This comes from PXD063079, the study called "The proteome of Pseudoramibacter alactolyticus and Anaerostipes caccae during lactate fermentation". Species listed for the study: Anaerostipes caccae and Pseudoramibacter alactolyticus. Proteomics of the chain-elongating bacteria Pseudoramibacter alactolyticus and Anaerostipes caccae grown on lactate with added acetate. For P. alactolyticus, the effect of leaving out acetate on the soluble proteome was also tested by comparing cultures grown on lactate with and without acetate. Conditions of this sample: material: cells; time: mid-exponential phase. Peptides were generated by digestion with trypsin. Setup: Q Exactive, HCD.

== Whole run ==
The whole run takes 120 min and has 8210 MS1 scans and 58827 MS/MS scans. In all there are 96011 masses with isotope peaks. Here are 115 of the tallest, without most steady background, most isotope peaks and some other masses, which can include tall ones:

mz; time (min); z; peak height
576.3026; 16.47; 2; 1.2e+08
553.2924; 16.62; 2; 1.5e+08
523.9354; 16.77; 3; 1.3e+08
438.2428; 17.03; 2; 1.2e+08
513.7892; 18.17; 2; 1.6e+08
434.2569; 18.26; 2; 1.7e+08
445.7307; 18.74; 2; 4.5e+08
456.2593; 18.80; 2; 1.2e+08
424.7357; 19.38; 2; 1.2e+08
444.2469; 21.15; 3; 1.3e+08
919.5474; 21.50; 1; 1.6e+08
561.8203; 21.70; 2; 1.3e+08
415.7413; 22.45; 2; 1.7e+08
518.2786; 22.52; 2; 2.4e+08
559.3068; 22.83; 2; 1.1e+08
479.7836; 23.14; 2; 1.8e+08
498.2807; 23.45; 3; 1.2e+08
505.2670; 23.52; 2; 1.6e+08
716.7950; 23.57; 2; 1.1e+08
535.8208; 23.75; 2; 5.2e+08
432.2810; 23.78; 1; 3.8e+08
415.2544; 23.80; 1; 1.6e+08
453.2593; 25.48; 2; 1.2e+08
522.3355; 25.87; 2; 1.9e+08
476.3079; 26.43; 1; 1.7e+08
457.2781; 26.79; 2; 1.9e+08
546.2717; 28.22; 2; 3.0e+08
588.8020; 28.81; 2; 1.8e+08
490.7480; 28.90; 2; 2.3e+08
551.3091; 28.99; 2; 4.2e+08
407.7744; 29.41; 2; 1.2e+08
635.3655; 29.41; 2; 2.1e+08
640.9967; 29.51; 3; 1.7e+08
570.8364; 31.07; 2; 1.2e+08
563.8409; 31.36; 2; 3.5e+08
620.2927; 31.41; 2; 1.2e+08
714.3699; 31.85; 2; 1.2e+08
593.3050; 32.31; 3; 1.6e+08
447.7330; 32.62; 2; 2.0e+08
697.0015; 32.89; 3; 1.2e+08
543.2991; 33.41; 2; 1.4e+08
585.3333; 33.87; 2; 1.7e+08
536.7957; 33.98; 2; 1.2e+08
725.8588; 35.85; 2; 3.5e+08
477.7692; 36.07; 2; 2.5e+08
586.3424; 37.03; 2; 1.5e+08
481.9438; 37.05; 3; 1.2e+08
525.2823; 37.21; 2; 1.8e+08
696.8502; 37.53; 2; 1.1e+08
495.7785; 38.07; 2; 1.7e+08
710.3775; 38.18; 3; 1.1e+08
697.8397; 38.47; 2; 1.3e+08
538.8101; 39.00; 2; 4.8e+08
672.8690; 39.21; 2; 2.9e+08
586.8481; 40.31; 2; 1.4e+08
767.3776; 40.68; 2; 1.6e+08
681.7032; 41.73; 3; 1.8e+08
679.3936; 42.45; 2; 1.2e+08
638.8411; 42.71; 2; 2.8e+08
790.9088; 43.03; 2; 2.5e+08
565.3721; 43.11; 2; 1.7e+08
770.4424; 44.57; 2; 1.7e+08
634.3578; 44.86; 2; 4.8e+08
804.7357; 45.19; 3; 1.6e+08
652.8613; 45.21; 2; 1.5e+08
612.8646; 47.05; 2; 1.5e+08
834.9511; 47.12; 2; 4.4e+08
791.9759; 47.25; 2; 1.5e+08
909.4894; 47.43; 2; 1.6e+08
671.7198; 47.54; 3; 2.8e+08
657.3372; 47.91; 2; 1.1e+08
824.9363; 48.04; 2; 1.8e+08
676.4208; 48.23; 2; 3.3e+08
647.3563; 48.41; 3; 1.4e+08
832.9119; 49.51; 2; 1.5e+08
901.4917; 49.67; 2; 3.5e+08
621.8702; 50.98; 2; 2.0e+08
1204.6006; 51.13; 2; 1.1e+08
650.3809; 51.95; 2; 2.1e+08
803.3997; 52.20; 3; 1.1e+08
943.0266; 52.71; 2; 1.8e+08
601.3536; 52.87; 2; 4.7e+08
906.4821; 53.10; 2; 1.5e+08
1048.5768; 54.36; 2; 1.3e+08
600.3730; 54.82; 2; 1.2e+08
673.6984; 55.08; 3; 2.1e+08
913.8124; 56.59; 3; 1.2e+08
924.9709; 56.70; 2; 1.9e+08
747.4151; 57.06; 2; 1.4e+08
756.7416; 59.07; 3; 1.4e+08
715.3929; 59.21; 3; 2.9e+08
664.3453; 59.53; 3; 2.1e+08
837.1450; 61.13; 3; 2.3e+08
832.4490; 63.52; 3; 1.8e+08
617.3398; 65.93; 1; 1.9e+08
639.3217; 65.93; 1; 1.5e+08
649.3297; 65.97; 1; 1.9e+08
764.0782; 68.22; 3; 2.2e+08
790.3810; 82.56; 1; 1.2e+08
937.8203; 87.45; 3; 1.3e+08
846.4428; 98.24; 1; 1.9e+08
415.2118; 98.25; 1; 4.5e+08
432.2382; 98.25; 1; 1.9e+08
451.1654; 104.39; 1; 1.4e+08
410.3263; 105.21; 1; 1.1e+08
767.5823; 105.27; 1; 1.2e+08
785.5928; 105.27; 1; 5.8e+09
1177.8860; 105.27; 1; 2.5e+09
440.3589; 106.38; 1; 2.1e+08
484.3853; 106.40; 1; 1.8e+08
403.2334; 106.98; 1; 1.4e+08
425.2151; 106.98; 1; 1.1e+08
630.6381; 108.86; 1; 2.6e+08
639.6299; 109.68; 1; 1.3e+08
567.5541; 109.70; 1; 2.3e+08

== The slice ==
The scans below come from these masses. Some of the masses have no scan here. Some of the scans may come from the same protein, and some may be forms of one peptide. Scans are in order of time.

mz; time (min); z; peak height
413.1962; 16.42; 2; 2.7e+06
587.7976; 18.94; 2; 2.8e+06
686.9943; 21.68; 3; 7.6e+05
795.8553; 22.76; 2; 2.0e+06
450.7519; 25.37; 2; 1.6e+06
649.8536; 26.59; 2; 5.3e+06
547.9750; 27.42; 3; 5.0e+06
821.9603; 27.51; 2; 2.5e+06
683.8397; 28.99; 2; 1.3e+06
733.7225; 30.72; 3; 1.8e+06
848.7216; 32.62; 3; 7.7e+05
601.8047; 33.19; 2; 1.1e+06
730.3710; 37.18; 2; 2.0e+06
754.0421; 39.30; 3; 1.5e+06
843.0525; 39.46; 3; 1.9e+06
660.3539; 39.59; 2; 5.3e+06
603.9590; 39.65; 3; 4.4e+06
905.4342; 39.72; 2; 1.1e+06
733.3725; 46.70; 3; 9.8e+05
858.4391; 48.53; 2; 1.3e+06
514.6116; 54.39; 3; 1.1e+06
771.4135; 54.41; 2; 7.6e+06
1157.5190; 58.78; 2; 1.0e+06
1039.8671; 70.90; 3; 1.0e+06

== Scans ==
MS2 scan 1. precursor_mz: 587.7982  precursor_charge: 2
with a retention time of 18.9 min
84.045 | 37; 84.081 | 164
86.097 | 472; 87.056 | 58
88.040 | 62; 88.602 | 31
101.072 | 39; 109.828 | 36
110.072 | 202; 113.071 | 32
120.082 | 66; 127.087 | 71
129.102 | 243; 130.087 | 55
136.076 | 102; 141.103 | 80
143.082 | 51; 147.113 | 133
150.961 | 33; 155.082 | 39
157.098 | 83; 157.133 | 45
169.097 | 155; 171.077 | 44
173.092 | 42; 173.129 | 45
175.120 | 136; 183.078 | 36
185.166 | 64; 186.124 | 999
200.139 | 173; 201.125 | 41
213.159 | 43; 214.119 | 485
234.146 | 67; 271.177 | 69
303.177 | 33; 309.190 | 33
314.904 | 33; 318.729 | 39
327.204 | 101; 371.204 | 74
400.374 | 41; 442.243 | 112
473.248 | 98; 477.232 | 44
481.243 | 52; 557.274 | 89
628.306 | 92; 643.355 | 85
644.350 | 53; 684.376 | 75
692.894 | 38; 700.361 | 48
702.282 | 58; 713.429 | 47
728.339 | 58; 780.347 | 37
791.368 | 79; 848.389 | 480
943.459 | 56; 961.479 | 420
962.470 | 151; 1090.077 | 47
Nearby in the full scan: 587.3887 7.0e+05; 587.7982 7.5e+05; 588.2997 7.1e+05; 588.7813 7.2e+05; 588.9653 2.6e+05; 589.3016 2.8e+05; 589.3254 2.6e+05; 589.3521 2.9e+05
What each peak is: 147.113 [y1 +K] | 234.146 [y2 +S] | 371.204 [y3 +H] | 442.243 [y4 +A] | 557.274 [y5 +D] | 628.306 [y6 +A] | 791.368 [y7 +Y] | 848.389 [y8 +G] | 961.479 [y9 +L] | 481.243 [y9^2] | 214.119 [b2 +NV] | 327.204 [b3 +L] | 129.102 [y1-18] | 130.087 [y1-17] | 943.459 [y9-18] | 309.190 [b3-18] | 87.056 [a1] | 186.124 [a2] | 185.166 [int VL-28] | 213.159 [int VL] | 84.081 [imm K-17] | 86.097 [imm L/I] | 88.040 [imm D] | 110.072 [imm H] | 136.076 [imm Y]
Peptide candidates:
1. NVLGYADAHSK: very strong, 99%
Source protein: CTP synthase (pyrG, B0MBE2, Anaerostipes caccae)

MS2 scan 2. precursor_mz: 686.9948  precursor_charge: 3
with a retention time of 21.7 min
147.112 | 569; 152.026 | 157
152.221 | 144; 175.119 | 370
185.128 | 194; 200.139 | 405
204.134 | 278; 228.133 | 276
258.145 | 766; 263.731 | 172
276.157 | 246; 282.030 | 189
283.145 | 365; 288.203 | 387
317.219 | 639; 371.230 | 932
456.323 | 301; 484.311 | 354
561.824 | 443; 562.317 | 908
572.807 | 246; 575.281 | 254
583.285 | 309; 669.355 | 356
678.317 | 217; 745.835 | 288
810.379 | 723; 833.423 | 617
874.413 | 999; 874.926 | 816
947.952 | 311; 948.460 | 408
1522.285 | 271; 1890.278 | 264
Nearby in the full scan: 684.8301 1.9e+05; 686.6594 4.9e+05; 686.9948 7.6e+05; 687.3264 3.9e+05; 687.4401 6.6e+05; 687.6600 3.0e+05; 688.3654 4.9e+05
What each peak is: 175.119 [y1 +R] | 288.203 [y2 +I] | 833.423 [y7] | 948.460 [y8 +D] | 745.835 [y12^2] | 810.379 [y13^2 +E] | 874.413 [y14^2 +K] | 583.285 [y14^3] | 947.952 [y15^2 +F] | 283.145 [a2]
Peptide candidates:
1. YFKEEEQRDPSMTEIR isolated at M+1: very strong, 99%
Source protein: Phosphoribosylformylglycinamidine synthase (ANACAC_00434, B0MA60, Anaerostipes caccae)

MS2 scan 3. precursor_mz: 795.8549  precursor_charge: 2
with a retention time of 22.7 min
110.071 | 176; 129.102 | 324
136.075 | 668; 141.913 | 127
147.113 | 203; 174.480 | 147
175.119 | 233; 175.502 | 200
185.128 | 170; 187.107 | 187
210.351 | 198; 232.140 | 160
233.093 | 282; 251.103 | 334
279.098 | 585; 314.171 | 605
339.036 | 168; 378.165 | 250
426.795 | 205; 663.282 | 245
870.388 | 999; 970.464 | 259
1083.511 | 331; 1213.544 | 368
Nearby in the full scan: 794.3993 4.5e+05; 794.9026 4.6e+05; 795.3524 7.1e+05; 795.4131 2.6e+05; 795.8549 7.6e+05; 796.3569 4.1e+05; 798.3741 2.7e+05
What each peak is: 147.113 [y1 +K] | 870.388 [y7] | 1083.511 [y9 +NV] | 279.098 [b2 +YD] | 378.165 [b3 +V] | 129.102 [y1-18] | 251.103 [a2] | 187.107 [int VS] | 136.075 [imm Y]
Peptide candidates:
1. YDVENVSEESYQK isolated at M+1: strong, 90%
Source protein: Phosphoribosylformylglycinamidine synthase (ANACAC_00434, B0MA60, Anaerostipes caccae)

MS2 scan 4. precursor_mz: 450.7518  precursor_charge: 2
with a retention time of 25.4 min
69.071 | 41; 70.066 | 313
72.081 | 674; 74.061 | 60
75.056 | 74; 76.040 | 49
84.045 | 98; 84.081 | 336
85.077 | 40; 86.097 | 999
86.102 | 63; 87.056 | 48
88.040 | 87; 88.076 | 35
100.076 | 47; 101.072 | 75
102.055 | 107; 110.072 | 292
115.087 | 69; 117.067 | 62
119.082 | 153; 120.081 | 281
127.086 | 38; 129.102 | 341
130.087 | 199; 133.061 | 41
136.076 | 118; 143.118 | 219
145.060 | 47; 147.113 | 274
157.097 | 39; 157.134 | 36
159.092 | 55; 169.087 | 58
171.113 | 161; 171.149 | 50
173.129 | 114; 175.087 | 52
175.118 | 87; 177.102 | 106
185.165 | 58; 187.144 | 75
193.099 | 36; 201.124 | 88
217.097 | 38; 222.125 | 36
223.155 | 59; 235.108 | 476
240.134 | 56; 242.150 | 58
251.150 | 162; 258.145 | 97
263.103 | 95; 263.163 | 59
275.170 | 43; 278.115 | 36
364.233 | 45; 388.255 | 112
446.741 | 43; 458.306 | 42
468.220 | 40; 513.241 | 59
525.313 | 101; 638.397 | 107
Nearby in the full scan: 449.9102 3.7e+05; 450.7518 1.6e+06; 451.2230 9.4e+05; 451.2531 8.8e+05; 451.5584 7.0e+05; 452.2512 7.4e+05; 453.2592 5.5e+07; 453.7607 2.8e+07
What each peak is: 147.113 [y1 +K] | 275.170 [y2 +Q] | 388.255 [y3 +I] | 525.313 [y4 +H] | 263.163 [y4^2] | 638.397 [y5 +L] | 263.103 [b2 +DF] | 513.241 [b4 +LH] | 129.102 [y1-18] | 130.087 [y1-17] | 258.145 [y2-17] | 88.040 [a1] | 235.108 [a2] | 223.155 [int LH-28] | 242.150 [int IQ] | 251.150 [int LH] | 364.233 [int LHI] | 84.045 [imm Q-17] | 84.081 [imm K-17] | 86.097 [imm L/I] | 101.072 [imm Q] | 110.072 [imm H] | 120.081 [imm F]
Peptide candidates:
1. DFLHIQK: very strong, 99%
Source protein: Phosphoribosylformylglycinamidine synthase (ANACAC_00434, B0MA60, Anaerostipes caccae)

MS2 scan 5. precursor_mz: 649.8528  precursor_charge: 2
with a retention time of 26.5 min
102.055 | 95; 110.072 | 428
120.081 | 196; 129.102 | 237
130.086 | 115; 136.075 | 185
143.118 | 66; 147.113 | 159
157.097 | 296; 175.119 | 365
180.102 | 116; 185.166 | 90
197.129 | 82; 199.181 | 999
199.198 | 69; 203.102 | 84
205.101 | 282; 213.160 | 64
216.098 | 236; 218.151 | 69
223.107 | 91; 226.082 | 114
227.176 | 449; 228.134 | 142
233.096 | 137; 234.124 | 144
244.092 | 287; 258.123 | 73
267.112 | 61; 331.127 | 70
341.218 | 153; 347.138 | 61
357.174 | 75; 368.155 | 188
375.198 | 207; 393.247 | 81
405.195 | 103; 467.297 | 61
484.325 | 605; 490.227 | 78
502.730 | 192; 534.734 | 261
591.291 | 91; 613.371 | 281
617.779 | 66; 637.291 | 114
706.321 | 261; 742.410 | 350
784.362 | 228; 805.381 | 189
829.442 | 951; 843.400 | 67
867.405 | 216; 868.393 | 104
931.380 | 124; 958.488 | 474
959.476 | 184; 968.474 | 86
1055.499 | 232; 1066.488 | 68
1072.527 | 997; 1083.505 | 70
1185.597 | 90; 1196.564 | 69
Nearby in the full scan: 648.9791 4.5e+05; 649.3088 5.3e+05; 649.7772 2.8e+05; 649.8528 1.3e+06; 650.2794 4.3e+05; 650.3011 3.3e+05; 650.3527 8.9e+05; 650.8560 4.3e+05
What each peak is: 175.119 [y1 +R] | 484.325 [y4 +PVI] | 613.371 [y5 +E] | 742.410 [y6 +E] | 829.442 [y7 +S] | 958.488 [y8 +E] | 1072.527 [y9 +N] | 227.176 [b2 +LL] | 341.218 [b3 +N] | 467.297 [y4-17] | 1055.499 [y9-17] | 199.181 [a2] | 185.166 [int VI-28] | 197.129 [int PV] | 213.160 [int VI] | 216.098 [int NE-28] | 226.082 [int NE-18] | 228.134 [int LN] | 244.092 [int NE] | 331.127 [int NES] | 357.174 [int LNE] | 102.055 [imm E]
Peptide candidates:
1. LLNESEEPVIR: very strong, 99%
Source protein: Phosphoribosylformylglycinamidine synthase (ANACAC_00434, B0MA60, Anaerostipes caccae)

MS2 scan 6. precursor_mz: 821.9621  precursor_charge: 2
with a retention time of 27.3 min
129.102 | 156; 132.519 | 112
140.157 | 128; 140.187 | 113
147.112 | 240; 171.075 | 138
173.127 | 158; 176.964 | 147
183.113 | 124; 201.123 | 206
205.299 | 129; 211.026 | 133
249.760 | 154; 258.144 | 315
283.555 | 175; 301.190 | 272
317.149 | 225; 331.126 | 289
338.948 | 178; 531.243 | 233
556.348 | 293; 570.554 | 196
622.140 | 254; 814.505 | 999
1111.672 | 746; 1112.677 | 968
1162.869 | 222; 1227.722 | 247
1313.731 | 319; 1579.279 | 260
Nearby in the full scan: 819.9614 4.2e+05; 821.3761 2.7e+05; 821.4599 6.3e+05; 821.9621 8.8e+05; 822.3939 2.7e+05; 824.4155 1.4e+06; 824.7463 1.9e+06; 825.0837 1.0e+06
What each peak is: 147.112 [y1 +K] | 814.505 [y7] | 1111.672 [y10 +PTV] | 1313.731 [y12 +SD] | 201.123 [b2 +VT] | 258.144 [b3 +G] | 531.243 [b6 +ASD] | 129.102 [y1-18] | 183.113 [b2-18] | 173.127 [a2] | 331.126 [int GASD] | 1112.677 [y10 M+1]
Peptide candidates:
1. VTGASDPTVPLKDTLK isolated at M+1: strong, 90%
Source protein: Phosphoribosylformylglycinamidine synthase (ANACAC_00434, B0MA60, Anaerostipes caccae)

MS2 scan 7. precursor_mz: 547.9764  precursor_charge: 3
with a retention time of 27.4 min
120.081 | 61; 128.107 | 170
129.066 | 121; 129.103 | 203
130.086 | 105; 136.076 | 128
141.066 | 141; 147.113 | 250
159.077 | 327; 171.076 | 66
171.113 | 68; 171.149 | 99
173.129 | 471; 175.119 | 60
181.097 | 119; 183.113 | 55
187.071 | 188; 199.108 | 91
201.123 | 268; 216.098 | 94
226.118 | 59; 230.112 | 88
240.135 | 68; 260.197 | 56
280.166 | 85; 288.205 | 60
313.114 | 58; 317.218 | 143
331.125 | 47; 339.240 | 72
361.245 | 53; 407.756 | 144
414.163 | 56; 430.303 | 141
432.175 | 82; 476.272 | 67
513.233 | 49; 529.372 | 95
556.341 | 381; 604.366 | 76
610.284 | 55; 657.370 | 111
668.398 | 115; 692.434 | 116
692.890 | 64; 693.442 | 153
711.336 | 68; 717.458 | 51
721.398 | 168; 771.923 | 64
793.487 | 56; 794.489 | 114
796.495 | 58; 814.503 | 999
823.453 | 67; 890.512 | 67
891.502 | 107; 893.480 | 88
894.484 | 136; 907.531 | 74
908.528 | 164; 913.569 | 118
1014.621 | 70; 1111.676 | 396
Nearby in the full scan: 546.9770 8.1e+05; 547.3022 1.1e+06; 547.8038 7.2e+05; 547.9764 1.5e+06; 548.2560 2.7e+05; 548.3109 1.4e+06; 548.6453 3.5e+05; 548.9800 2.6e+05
What each peak is: 147.113 [y1 +K] | 260.197 [y2 +L] | 361.245 [y3 +T] | 476.272 [y4 +D] | 604.366 [y5 +K] | 717.458 [y6 +L] | 814.503 [y7 +P] | 407.756 [y7^2] | 913.569 [y8 +V] | 1014.621 [y9 +T] | 1111.676 [y10 +P] | 556.341 [y10^2] | 657.370 [y12^2 +SD] | 692.890 [y13^2 +A] | 721.398 [y14^2 +G] | 771.923 [y15^2 +T] | 201.123 [b2 +VT] | 129.103 [y1-18] | 130.086 [y1-17] | 796.495 [y7-18] | 183.113 [b2-18] | 240.135 [b3-18] | 513.233 [b6-18] | 610.284 [b7-18] | 711.336 [b8-18] | 173.129 [a2] | 129.066 [int GA] | 141.066 [int TG-18] | 159.077 [int TG] | 171.113 [int PT-28] | 181.097 [int PT-18] | 199.108 [int PT] | 216.098 [int GAS] | 230.112 [int TGA] | 331.125 [int GASD] | 339.240 [int PLK] | 668.398 [int PLKDTL]
Peptide candidates:
1. VTGASDPTVPLKDTLK: very strong, 99%
Source protein: Phosphoribosylformylglycinamidine synthase (ANACAC_00434, B0MA60, Anaerostipes caccae)

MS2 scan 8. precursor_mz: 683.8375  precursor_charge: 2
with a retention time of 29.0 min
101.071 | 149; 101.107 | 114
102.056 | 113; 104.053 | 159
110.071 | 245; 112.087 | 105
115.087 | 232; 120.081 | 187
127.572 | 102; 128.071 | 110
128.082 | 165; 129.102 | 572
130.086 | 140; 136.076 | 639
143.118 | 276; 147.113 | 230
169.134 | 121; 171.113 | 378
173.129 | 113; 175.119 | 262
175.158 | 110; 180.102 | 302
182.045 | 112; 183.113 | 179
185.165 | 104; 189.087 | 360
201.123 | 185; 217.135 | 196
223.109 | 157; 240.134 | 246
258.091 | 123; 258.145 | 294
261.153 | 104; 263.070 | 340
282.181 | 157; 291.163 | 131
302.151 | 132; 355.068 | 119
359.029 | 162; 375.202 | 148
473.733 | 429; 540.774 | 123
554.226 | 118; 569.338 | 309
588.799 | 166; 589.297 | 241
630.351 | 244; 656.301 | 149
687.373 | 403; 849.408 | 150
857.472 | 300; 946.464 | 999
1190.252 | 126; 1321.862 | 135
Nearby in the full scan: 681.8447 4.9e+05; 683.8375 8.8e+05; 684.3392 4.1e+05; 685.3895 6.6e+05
What each peak is: 147.113 [y1 +K] | 291.163 [y3 +GS] | 849.408 [y8] | 946.464 [y9 +P] | 473.733 [y9^2] | 171.113 [b2 +LG] | 258.145 [b3 +S] | 129.102 [y1-18] | 130.086 [y1-17] | 240.134 [b3-18] | 143.118 [a2] | 656.301 [int PC(cam)VLAD] | 101.107 [imm K] | 136.076 [imm Y]
Peptide candidates:
1. LGSYPC(cam)VLADGSK: strong, 90%
Source protein: CTP synthase (pyrG, B0MBE2, Anaerostipes caccae)

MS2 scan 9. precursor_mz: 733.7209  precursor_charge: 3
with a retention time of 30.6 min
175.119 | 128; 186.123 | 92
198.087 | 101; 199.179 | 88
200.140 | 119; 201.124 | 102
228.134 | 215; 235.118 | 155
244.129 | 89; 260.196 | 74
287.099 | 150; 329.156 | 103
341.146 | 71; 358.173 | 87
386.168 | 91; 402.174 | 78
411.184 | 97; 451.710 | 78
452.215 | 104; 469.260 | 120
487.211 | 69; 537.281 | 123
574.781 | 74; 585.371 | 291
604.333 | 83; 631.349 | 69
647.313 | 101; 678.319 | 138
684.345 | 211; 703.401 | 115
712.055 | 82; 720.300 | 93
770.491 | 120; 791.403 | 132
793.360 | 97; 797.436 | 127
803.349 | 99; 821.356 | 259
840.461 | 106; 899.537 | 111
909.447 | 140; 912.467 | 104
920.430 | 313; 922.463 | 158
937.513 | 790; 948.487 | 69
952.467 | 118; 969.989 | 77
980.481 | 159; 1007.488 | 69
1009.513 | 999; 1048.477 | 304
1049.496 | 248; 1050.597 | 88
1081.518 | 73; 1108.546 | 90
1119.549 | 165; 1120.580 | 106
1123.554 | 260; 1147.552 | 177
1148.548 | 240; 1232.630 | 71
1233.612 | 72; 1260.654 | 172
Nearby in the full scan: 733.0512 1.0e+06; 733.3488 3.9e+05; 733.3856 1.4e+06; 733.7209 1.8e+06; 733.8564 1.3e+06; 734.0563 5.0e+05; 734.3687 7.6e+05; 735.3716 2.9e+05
What each peak is: 260.196 [y2 +IK] | 604.333 [y5 +TNE] | 703.401 [y6 +V] | 840.461 [y7 +H] | 937.513 [y8 +P] | 469.260 [y8^2] | 1050.597 [y9 +I] | 329.156 [b3 +RGD] | 720.300 [b7] | 821.356 [b8 +T] | 411.184 [b8^2] | 920.430 [b9 +V] | 1048.477 [b10 +Q] | 1147.552 [b11 +V] | 803.349 [b8-18] | 402.174 [b8-18^2] | 451.710 [b9-18^2] | 793.360 [a8] | 678.319 [int PHVTNE] | 452.215 [b9-18^2 M+1] | 1148.548 [b11 M+1]
Peptide candidates:
1. RGDYGGNTVQVIPHVTNEIK isolated at M+2: very strong, 99%
Source protein: CTP synthase (pyrG, B0MBE2, Anaerostipes caccae)

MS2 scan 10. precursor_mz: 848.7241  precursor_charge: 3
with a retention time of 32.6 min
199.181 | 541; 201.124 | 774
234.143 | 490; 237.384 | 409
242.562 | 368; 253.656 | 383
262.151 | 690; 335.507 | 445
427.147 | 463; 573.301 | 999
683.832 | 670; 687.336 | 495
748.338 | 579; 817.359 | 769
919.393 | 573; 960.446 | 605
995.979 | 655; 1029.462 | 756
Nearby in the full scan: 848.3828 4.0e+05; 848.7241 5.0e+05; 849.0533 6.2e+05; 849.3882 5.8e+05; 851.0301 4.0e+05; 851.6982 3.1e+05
What each peak is: 262.151 [y2 +SR] | 573.301 [y5 +PVD] | 687.336 [y6 +N] | 960.446 [y8 +C(cam)I] | 683.832 [y11^2 +KDY]
Peptide candidates:
1. GTLSEDEM(ox)GQIKDYC(cam)INPVDSR isolated at M+1: weak, 60%
Source protein: Phosphoribosylformylglycinamidine synthase (ANACAC_00434, B0MA60, Anaerostipes caccae), if the peptide is right

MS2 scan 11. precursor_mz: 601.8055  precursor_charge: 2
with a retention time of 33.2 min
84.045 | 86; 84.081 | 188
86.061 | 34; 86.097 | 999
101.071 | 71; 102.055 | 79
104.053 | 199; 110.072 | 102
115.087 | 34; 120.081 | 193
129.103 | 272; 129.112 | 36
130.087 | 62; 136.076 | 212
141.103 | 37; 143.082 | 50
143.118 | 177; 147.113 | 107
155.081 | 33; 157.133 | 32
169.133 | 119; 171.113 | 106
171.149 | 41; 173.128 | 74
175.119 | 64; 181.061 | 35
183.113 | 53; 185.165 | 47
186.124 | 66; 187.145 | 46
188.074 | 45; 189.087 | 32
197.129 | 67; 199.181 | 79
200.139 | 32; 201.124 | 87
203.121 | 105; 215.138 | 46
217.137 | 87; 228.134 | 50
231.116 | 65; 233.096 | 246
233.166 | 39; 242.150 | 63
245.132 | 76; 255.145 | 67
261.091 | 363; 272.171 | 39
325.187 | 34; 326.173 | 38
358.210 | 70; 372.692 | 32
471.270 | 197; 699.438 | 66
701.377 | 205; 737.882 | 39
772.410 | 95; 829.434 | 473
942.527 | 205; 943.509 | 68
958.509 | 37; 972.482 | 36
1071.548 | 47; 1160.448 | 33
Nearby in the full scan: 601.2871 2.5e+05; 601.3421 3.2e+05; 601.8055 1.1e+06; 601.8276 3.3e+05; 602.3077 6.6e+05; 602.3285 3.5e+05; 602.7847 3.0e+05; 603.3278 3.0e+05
What each peak is: 175.119 [y1 +R] | 272.171 [y2 +P] | 471.270 [y5 +GAA] | 701.377 [y7 +VM] | 772.410 [y8 +A] | 829.434 [y9 +G] | 942.527 [y10 +I] | 1071.548 [y11 +E] | 261.091 [b2 +ME] | 255.145 [y2-17] | 233.096 [a2] | 115.087 [int AA-28] | 143.082 [int AA] | 143.118 [int IG-28] | 171.113 [int IG] | 203.121 [int VM-28] | 228.134 [int GAV] | 231.116 [int VM] | 242.150 [int IGA] | 84.045 [imm E-18] | 86.097 [imm L/I] | 102.055 [imm E] | 104.053 [imm M] | 129.112 [imm R]
Peptide candidates:
1. MEIGAVMGAAPR: very strong, 99%
Source protein: Phosphoribosylformylglycinamidine synthase (ANACAC_00434, B0MA60, Anaerostipes caccae)

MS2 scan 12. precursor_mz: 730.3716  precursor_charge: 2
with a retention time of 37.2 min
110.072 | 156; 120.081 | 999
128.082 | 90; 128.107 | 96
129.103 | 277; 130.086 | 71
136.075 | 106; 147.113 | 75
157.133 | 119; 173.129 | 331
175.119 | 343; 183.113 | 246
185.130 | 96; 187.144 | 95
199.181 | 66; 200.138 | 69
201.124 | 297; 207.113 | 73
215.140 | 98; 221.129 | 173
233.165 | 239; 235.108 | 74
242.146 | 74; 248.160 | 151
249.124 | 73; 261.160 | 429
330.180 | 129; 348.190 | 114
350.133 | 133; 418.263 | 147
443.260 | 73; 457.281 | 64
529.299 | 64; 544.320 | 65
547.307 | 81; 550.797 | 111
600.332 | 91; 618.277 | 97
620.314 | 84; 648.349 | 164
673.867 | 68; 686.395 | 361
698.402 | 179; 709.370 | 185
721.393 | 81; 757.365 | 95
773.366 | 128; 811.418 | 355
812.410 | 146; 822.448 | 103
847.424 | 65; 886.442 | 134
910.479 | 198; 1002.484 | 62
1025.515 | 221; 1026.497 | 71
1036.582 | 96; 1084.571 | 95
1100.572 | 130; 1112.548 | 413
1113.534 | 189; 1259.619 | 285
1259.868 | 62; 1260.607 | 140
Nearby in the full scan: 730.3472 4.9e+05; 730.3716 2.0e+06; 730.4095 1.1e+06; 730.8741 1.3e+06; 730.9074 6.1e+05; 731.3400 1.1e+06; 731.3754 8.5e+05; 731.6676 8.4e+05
What each peak is: 147.113 [y1 +K] | 248.160 [y2 +T] | 418.263 [y4 +GI] | 547.307 [y5 +E] | 648.349 [y6 +T] | 811.418 [y7 +Y] | 910.479 [y8 +V] | 1025.515 [y9 +D] | 1112.548 [y10 +S] | 1259.619 [y11 +F] | 201.124 [b2 +VT] | 348.190 [b3 +F] | 129.103 [y1-18] | 130.086 [y1-17] | 529.299 [y5-18] | 183.113 [b2-18] | 330.180 [b3-18] | 173.129 [a2] | 187.144 [int IT-28] | 207.113 [int FS-28] | 215.140 [int IT] | 221.129 [int TF-28] | 235.108 [int FS] | 249.124 [int TF] | 350.133 [int FSD] | 120.081 [imm F] | 136.075 [imm Y]
Peptide candidates:
1. VTFSDVYTEGITK: very strong, 99%
Source protein: Homoserine dehydrogenase (ANACAC_01095, B0MBS4, Anaerostipes caccae)

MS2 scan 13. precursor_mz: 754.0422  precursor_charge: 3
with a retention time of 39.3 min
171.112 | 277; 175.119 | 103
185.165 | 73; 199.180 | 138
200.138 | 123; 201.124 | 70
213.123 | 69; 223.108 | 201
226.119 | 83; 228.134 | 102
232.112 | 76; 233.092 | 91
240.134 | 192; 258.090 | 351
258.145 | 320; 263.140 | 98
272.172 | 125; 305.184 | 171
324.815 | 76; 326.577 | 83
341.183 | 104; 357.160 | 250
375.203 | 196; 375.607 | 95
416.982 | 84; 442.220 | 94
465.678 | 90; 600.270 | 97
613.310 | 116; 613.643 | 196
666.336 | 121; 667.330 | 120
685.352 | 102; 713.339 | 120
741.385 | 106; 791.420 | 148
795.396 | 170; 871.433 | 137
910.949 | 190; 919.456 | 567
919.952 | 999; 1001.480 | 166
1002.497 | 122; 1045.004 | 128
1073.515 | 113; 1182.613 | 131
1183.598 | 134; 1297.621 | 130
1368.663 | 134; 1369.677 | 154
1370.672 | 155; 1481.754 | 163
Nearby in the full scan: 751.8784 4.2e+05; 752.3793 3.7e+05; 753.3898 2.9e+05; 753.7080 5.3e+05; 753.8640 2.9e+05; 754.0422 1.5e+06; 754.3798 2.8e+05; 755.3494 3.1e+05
What each peak is: 305.184 [y3 +GTK] | 1182.613 [y11] | 1297.621 [y12 +D] | 1368.663 [y13 +A] | 1481.754 [y14 +L] | 741.385 [y14^2] | 919.456 [y17^2 +PC(cam)V] | 171.112 [b2 +LG] | 258.145 [b3 +S] | 910.949 [y17-17^2] | 240.134 [b3-18] | 357.160 [int PC(cam)V] | 919.952 [y17^2 M+1] | 1369.677 [y13 M+1] | 1370.672 [y13 M+2]
Peptide candidates:
1. LGSYPC(cam)VLADGSKAEELYGTK isolated at M+2: strong, 90%
Source protein: CTP synthase (pyrG, B0MBE2, Anaerostipes caccae)

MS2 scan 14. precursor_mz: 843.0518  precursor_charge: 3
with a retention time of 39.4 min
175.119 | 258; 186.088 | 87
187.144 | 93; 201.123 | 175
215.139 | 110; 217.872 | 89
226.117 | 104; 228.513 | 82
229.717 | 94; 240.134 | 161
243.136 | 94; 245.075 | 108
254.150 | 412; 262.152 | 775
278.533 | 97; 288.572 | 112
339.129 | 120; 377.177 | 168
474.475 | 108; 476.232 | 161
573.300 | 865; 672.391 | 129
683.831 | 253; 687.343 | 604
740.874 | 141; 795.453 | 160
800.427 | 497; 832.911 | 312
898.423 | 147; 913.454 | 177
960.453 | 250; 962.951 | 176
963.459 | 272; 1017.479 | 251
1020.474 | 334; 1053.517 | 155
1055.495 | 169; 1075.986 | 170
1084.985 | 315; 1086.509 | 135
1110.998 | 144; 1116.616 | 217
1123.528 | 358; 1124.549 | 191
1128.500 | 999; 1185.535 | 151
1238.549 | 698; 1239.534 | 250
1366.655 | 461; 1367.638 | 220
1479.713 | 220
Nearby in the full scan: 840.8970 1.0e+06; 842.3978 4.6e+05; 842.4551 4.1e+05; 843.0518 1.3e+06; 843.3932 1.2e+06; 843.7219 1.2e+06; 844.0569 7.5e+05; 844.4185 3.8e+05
What each peak is: 175.119 [y1 +R] | 262.152 [y2 +S] | 377.177 [y3 +D] | 573.300 [y5 +PV] | 687.343 [y6 +N] | 800.427 [y7 +I] | 960.453 [y8 +C(cam)] | 1123.528 [y9 +Y] | 1238.549 [y10 +D] | 1366.655 [y11 +K] | 683.831 [y11^2] | 1479.713 [y12 +I] | 832.911 [y14^2 +GQ] | 898.423 [y15^2 +M] | 962.951 [y16^2 +E] | 1020.474 [y17^2 +D] | 1084.985 [y18^2 +E] | 1128.500 [y19^2 +S] | 1075.986 [b19^2] | 254.150 [b3-18] | 186.088 [int GQ] | 187.144 [int TL-28] | 201.123 [int LS] | 215.139 [int TL] | 963.459 [y16^2 M+1]
Peptide candidates:
1. GTLSEDEMGQIKDYC(cam)INPVDSR: very strong, 99%
Source protein: Phosphoribosylformylglycinamidine synthase (ANACAC_00434, B0MA60, Anaerostipes caccae)

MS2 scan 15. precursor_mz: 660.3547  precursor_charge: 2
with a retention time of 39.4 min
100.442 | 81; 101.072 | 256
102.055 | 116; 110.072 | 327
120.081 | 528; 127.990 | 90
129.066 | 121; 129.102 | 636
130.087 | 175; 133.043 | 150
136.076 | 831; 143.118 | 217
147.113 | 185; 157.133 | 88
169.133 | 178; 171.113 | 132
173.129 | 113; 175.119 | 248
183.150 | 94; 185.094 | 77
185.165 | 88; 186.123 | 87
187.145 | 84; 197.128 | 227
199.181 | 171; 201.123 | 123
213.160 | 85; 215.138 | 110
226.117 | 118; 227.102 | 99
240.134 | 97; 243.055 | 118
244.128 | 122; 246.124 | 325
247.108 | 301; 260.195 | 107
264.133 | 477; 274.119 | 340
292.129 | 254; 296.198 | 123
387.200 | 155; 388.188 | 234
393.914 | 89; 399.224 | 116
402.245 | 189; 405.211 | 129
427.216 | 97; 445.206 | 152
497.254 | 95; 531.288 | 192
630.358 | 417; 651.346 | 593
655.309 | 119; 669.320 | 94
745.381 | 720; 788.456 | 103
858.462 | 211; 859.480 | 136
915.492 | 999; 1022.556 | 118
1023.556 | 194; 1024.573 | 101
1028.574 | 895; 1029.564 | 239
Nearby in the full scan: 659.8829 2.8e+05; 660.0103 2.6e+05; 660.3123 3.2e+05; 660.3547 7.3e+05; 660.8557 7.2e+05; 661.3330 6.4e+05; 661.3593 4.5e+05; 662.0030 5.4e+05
What each peak is: 175.119 [y1 +R] | 402.245 [y3 +NI] | 531.288 [y4 +E] | 630.358 [y5 +V] | 745.381 [y6 +D] | 858.462 [y7 +L] | 915.492 [y8 +G] | 1028.574 [y9 +L] | 292.129 [b2 +QY] | 405.211 [b3 +L] | 274.119 [b2-18] | 387.200 [b3-18] | 388.188 [b3-17] | 445.206 [b4-17] | 101.072 [a1] | 264.133 [a2] | 651.346 [prec-18^2] | 143.118 [int LG-28] | 171.113 [int LG] | 399.224 [int LGLD] | 102.055 [imm E] | 136.076 [imm Y]
Peptide candidates:
1. QYLGLDVENIR: very strong, 99%
Source protein: Phosphoribosylformylglycinamidine synthase (ANACAC_00434, B0MA60, Anaerostipes caccae)

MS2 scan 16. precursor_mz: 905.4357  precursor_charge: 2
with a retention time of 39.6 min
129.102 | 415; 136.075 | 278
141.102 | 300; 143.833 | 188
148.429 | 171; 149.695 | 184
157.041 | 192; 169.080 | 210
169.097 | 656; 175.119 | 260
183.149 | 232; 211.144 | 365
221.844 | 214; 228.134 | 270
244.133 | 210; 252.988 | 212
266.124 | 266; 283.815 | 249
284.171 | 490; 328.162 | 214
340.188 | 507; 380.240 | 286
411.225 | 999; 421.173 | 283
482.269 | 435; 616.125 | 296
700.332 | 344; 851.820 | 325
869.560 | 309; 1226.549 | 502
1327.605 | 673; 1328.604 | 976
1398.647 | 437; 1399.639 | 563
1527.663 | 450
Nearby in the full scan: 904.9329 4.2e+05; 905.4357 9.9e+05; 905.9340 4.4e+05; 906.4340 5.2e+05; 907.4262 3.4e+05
What each peak is: 284.171 [y2 +HK] | 1226.549 [y9] | 1327.605 [y10 +T] | 1398.647 [y11 +A] | 1527.663 [y12 +E] | 169.097 [b2 +AP] | 411.225 [b4 +LE] | 482.269 [b5 +A] | 129.102 [y1-18] | 141.102 [a2] | 183.149 [int PL-28] | 211.144 [int PL] | 340.188 [int PLE] | 421.173 [int YEQ] | 136.075 [imm Y] | 1328.604 [y10 M+1] | 1399.639 [y11 M+1]
Peptide candidates:
1. APLEATYEQYMLDHK isolated at M+1: strong, 90%
Source protein: Phosphoribosylformylglycinamidine synthase (ANACAC_00434, B0MA60, Anaerostipes caccae)

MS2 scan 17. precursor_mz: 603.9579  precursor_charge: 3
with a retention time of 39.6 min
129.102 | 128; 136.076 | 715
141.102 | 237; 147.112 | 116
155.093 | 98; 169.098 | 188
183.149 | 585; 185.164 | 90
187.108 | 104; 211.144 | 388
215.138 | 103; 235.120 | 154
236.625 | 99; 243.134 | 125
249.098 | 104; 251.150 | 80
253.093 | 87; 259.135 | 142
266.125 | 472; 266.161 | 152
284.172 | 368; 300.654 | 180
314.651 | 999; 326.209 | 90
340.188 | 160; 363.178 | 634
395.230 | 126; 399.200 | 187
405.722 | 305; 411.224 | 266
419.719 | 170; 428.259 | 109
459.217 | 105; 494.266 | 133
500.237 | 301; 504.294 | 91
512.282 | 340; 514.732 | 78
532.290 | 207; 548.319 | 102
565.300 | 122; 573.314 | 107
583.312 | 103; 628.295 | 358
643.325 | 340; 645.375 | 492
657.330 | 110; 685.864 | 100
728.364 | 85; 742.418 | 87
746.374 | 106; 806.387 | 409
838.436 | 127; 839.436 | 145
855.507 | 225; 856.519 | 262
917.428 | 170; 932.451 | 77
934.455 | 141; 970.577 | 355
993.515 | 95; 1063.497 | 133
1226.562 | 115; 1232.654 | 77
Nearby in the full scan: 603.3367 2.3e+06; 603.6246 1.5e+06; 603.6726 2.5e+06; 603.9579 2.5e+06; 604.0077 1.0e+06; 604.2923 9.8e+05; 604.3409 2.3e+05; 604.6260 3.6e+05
What each peak is: 147.112 [y1 +K] | 284.172 [y2 +H] | 399.200 [y3 +D] | 512.282 [y4 +L] | 643.325 [y5 +M] | 806.387 [y6 +Y] | 934.455 [y7 +Q] | 1063.497 [y8 +E] | 1226.562 [y9 +Y] | 169.098 [b2 +AP] | 411.224 [b4 +LE] | 583.312 [b6 +AT] | 746.374 [b7 +Y] | 129.102 [y1-18] | 266.161 [y2-18] | 494.266 [y4-18] | 917.428 [y7-17] | 459.217 [y7-17^2] | 565.300 [b6-18] | 728.364 [b7-18] | 141.102 [a2] | 340.188 [int PLE] | 136.076 [imm Y]
Peptide candidates:
1. APLEATYEQYMLDHK isolated at M+1: very strong, 99%
Source protein: Phosphoribosylformylglycinamidine synthase (ANACAC_00434, B0MA60, Anaerostipes caccae)

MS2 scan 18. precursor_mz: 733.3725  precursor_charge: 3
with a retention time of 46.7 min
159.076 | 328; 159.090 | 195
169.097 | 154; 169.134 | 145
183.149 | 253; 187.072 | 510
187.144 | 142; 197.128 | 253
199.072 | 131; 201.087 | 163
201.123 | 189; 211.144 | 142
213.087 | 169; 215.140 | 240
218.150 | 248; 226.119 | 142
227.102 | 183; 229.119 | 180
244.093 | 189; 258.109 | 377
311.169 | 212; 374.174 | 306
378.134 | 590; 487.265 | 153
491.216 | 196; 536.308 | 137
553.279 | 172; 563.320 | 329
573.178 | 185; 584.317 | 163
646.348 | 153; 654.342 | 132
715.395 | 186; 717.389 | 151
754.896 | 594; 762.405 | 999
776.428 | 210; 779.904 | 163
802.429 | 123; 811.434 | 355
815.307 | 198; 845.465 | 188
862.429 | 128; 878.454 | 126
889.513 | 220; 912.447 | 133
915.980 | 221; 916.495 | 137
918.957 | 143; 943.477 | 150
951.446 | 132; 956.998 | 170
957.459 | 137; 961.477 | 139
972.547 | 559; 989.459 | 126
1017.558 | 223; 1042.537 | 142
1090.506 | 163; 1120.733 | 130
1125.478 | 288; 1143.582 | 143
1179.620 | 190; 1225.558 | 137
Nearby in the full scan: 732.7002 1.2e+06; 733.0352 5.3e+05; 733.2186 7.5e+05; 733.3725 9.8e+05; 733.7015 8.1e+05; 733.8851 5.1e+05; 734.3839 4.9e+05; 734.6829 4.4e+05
What each peak is: none
Peptide candidates: no confident match

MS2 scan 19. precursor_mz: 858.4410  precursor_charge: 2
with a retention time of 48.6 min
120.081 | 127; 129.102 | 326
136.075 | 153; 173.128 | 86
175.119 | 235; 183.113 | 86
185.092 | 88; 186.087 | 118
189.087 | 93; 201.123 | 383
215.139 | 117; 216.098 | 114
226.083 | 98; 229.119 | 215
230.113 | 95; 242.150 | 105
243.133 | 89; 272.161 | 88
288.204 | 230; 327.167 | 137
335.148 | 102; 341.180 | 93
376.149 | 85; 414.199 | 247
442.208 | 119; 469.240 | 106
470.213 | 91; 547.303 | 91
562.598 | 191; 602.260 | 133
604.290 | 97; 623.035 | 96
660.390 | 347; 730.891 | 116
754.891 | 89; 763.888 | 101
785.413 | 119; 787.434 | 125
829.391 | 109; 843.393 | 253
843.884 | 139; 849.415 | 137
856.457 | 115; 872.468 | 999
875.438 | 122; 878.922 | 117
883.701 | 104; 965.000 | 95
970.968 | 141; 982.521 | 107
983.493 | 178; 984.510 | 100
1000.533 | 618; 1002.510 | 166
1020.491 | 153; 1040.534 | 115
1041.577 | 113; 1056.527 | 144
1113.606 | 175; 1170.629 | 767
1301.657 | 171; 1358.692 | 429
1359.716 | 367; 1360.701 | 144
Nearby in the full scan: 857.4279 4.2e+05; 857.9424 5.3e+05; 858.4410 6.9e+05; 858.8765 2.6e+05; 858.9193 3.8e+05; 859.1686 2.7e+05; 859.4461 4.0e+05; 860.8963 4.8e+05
What each peak is: 175.119 [y1 +R] | 335.148 [y2 +C(cam)] | 547.303 [y4 +LV] | 660.390 [y5 +I] | 872.468 [y7 +PD] | 1000.533 [y8 +Q] | 1113.606 [y9 +I] | 1170.629 [y10 +G] | 1301.657 [y11 +M] | 1358.692 [y12 +G] | 229.119 [b2 +DL] | 414.199 [b4 +QG] | 602.260 [b6 +MG] | 843.393 [b8 +IQ] | 982.521 [y8-18] | 983.493 [y8-17] | 201.123 [a2] | 849.415 [prec-17^2] | 186.087 [int QG] | 242.150 [int LQ]
Peptide candidates:
1. DLQGMGIQPDILVC(cam)R isolated at M+1: very strong, 99%
Source protein: CTP synthase (pyrG, B0MBE2, Anaerostipes caccae)

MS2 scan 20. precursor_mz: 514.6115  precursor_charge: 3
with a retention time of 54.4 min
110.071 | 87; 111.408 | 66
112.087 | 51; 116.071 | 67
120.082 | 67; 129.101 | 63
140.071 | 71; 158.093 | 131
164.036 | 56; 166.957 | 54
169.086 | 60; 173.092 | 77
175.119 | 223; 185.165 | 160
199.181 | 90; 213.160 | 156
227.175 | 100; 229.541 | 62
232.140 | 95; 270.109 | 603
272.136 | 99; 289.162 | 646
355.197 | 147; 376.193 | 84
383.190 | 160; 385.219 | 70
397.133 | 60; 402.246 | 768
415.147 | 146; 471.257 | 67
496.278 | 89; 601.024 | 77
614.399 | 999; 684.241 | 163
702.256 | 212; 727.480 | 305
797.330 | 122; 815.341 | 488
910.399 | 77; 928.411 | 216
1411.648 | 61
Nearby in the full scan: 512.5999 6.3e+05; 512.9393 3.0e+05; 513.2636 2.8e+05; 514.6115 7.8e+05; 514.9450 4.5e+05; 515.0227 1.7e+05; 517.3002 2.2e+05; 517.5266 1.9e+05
What each peak is: 175.119 [y1 +R] | 232.140 [y2 +G] | 289.162 [y3 +G] | 402.246 [y4 +L] | 614.399 [y6 +VL] | 727.480 [y7 +I] | 702.256 [b7] | 815.341 [b8 +I] | 158.093 [y1-17] | 272.136 [y3-17] | 385.219 [y4-17] | 415.147 [b4-18] | 684.241 [b7-18] | 797.330 [b8-18] | 185.165 [int IV-28] | 199.181 [int II-28] | 213.160 [int IV] | 227.175 [int II] | 270.109 [int DPG] | 383.190 [int PGDI] | 496.278 [int PGDII] | 112.087 [imm R-17]
Peptide candidates:
1. ETSDPGDIIVLLGGR: very strong, 99%
Source protein: Phosphoribosylformylglycinamidine synthase (ANACAC_00434, B0MA60, Anaerostipes caccae)

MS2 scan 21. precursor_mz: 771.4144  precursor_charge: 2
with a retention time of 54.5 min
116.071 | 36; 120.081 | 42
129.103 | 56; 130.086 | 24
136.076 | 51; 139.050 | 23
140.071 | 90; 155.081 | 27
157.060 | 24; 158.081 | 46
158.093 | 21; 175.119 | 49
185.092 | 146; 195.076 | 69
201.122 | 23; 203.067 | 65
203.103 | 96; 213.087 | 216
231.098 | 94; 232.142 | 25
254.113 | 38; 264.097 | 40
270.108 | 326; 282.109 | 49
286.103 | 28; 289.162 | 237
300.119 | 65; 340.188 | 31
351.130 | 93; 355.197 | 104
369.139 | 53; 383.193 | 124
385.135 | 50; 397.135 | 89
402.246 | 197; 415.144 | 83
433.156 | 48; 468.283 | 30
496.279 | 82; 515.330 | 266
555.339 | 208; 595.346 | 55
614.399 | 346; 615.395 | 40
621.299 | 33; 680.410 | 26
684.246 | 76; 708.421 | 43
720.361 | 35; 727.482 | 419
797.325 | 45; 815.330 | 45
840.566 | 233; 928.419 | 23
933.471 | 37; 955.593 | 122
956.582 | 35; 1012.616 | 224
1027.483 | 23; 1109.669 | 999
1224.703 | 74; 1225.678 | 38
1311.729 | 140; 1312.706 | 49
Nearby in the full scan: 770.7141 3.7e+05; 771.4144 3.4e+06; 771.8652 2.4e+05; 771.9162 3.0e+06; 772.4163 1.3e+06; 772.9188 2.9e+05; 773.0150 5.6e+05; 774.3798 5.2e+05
Same neutral mass as scan 20, in a different charge state and at about the same time. Shared peaks include scan 20's y1, y2, y3, y4, y6 and y7.
What each peak is: 175.119 [y1 +R] | 232.142 [y2 +G] | 289.162 [y3 +G] | 402.246 [y4 +L] | 515.330 [y5 +L] | 614.399 [y6 +V] | 727.482 [y7 +I] | 840.566 [y8 +I] | 955.593 [y9 +D] | 1012.616 [y10 +G] | 1109.669 [y11 +P] | 555.339 [y11^2] | 1224.703 [y12 +D] | 1311.729 [y13 +S] | 231.098 [b2 +ET] | 433.156 [b4 +SD] | 928.419 [b9] | 158.093 [y1-17] | 213.087 [b2-18] | 300.119 [b3-18] | 415.144 [b4-18] | 684.246 [b7-18] | 797.325 [b8-18] | 203.103 [a2] | 155.081 [int PG] | 203.067 [int SD] | 270.108 [int DPG] | 383.193 [int PGDI] | 385.135 [int DPGD] | 496.279 [int PGDII] | 595.346 [int PGDIIV]
Peptide candidates:
1. ETSDPGDIIVLLGGR: very strong, 99%
Source protein: Phosphoribosylformylglycinamidine synthase (ANACAC_00434, B0MA60, Anaerostipes caccae)

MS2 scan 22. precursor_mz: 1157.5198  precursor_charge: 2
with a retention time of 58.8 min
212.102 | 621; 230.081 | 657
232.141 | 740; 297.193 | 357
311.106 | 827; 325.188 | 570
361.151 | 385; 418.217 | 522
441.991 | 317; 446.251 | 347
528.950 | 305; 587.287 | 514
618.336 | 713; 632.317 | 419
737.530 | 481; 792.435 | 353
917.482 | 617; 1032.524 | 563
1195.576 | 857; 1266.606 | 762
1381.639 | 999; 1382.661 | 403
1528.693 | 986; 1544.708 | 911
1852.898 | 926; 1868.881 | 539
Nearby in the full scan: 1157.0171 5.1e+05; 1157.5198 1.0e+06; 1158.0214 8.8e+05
What each peak is: none
Peptide candidates: unassigned

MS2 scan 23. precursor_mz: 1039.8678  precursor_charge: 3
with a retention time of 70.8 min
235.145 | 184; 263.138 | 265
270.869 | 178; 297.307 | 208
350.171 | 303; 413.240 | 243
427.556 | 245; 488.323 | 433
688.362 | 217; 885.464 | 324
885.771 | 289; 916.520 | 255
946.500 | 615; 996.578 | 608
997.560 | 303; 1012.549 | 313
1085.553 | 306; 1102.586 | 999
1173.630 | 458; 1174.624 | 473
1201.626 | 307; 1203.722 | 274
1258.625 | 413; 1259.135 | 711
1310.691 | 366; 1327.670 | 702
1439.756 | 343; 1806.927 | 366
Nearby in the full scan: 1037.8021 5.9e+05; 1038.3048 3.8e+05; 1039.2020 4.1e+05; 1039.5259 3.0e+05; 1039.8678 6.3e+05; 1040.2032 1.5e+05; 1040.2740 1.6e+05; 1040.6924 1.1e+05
What each peak is: 488.323 [y4] | 946.500 [y9] | 1102.586 [y11 +GV] | 1173.630 [y12 +A] | 1310.691 [y13 +H] | 1258.625 [y24^2] | 263.138 [b2 +YV] | 350.171 [b3 +S] | 1085.553 [b20^2] | 235.145 [a2] | 1174.624 [y12 M+1] | 1259.135 [y24^2 M+1]
Peptide candidates:
1. YVSLHDAYISVVESLEHAGVANSADVTIR isolated at M+2: strong, 90%
Source protein: CTP synthase (pyrG, B0MBE2, Anaerostipes caccae)

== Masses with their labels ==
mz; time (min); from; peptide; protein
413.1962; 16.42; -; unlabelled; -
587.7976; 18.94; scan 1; NVLGYADAHSK; pyrG
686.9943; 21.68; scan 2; YFKEEEQRDPSMTEIR isolated at M+1; Phosphoribosylformylglycinamidine synthase (B0MA60)
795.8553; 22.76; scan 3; YDVENVSEESYQK isolated at M+1; Phosphoribosylformylglycinamidine synthase (B0MA60)
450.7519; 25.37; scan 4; DFLHIQK; Phosphoribosylformylglycinamidine synthase (B0MA60)
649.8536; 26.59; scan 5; LLNESEEPVIR; Phosphoribosylformylglycinamidine synthase (B0MA60)
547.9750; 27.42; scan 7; VTGASDPTVPLKDTLK; Phosphoribosylformylglycinamidine synthase (B0MA60)
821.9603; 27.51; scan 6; VTGASDPTVPLKDTLK isolated at M+1; Phosphoribosylformylglycinamidine synthase (B0MA60)
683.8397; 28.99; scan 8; LGSYPC(cam)VLADGSK; pyrG
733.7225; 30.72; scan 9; RGDYGGNTVQVIPHVTNEIK isolated at M+2; pyrG
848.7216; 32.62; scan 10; GTLSEDEM(ox)GQIKDYC(cam)INPVDSR isolated at M+1 (uncertain); Phosphoribosylformylglycinamidine synthase (B0MA60), if the peptide is right
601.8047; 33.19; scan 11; MEIGAVMGAAPR; Phosphoribosylformylglycinamidine synthase (B0MA60)
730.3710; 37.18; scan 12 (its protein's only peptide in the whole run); VTFSDVYTEGITK; Homoserine dehydrogenase (B0MBS4) (rests on one peptide)
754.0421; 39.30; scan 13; LGSYPC(cam)VLADGSKAEELYGTK isolated at M+2; pyrG
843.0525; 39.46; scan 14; GTLSEDEMGQIKDYC(cam)INPVDSR; Phosphoribosylformylglycinamidine synthase (B0MA60)
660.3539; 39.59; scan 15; QYLGLDVENIR; Phosphoribosylformylglycinamidine synthase (B0MA60)
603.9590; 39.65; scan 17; APLEATYEQYMLDHK isolated at M+1; Phosphoribosylformylglycinamidine synthase (B0MA60)
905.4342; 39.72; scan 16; APLEATYEQYMLDHK isolated at M+1; Phosphoribosylformylglycinamidine synthase (B0MA60)
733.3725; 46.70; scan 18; unlabelled; -
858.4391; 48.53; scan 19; DLQGMGIQPDILVC(cam)R isolated at M+1; pyrG
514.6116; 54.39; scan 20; ETSDPGDIIVLLGGR; Phosphoribosylformylglycinamidine synthase (B0MA60)
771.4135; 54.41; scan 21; ETSDPGDIIVLLGGR; Phosphoribosylformylglycinamidine synthase (B0MA60)
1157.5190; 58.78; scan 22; unlabelled; -
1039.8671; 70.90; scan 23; YVSLHDAYISVVESLEHAGVANSADVTIR isolated at M+2; pyrG

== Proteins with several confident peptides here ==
- Scans 1, 8, 9, 13, 19 and 23: 6 peptides of CTP synthase (pyrG, B0MBE2, Anaerostipes caccae). These scans cover residues 105-124, 199-213, 300-328, 395-405 and 434-454 of its 536 residues.
- Scans 2, 3, 4, 5, 6, 7, 11, 14, 15, 16, 17, 20 and 21: 10 peptides of Phosphoribosylformylglycinamidine synthase (ANACAC_00434, B0MA60, Anaerostipes caccae). These scans cover residues 28-38, 43-55, 105-115, 124-145, 194-216, 247-261, 363-378, 421-432 and 438-452 of its 1249 residues. Scan 10 may belong here too.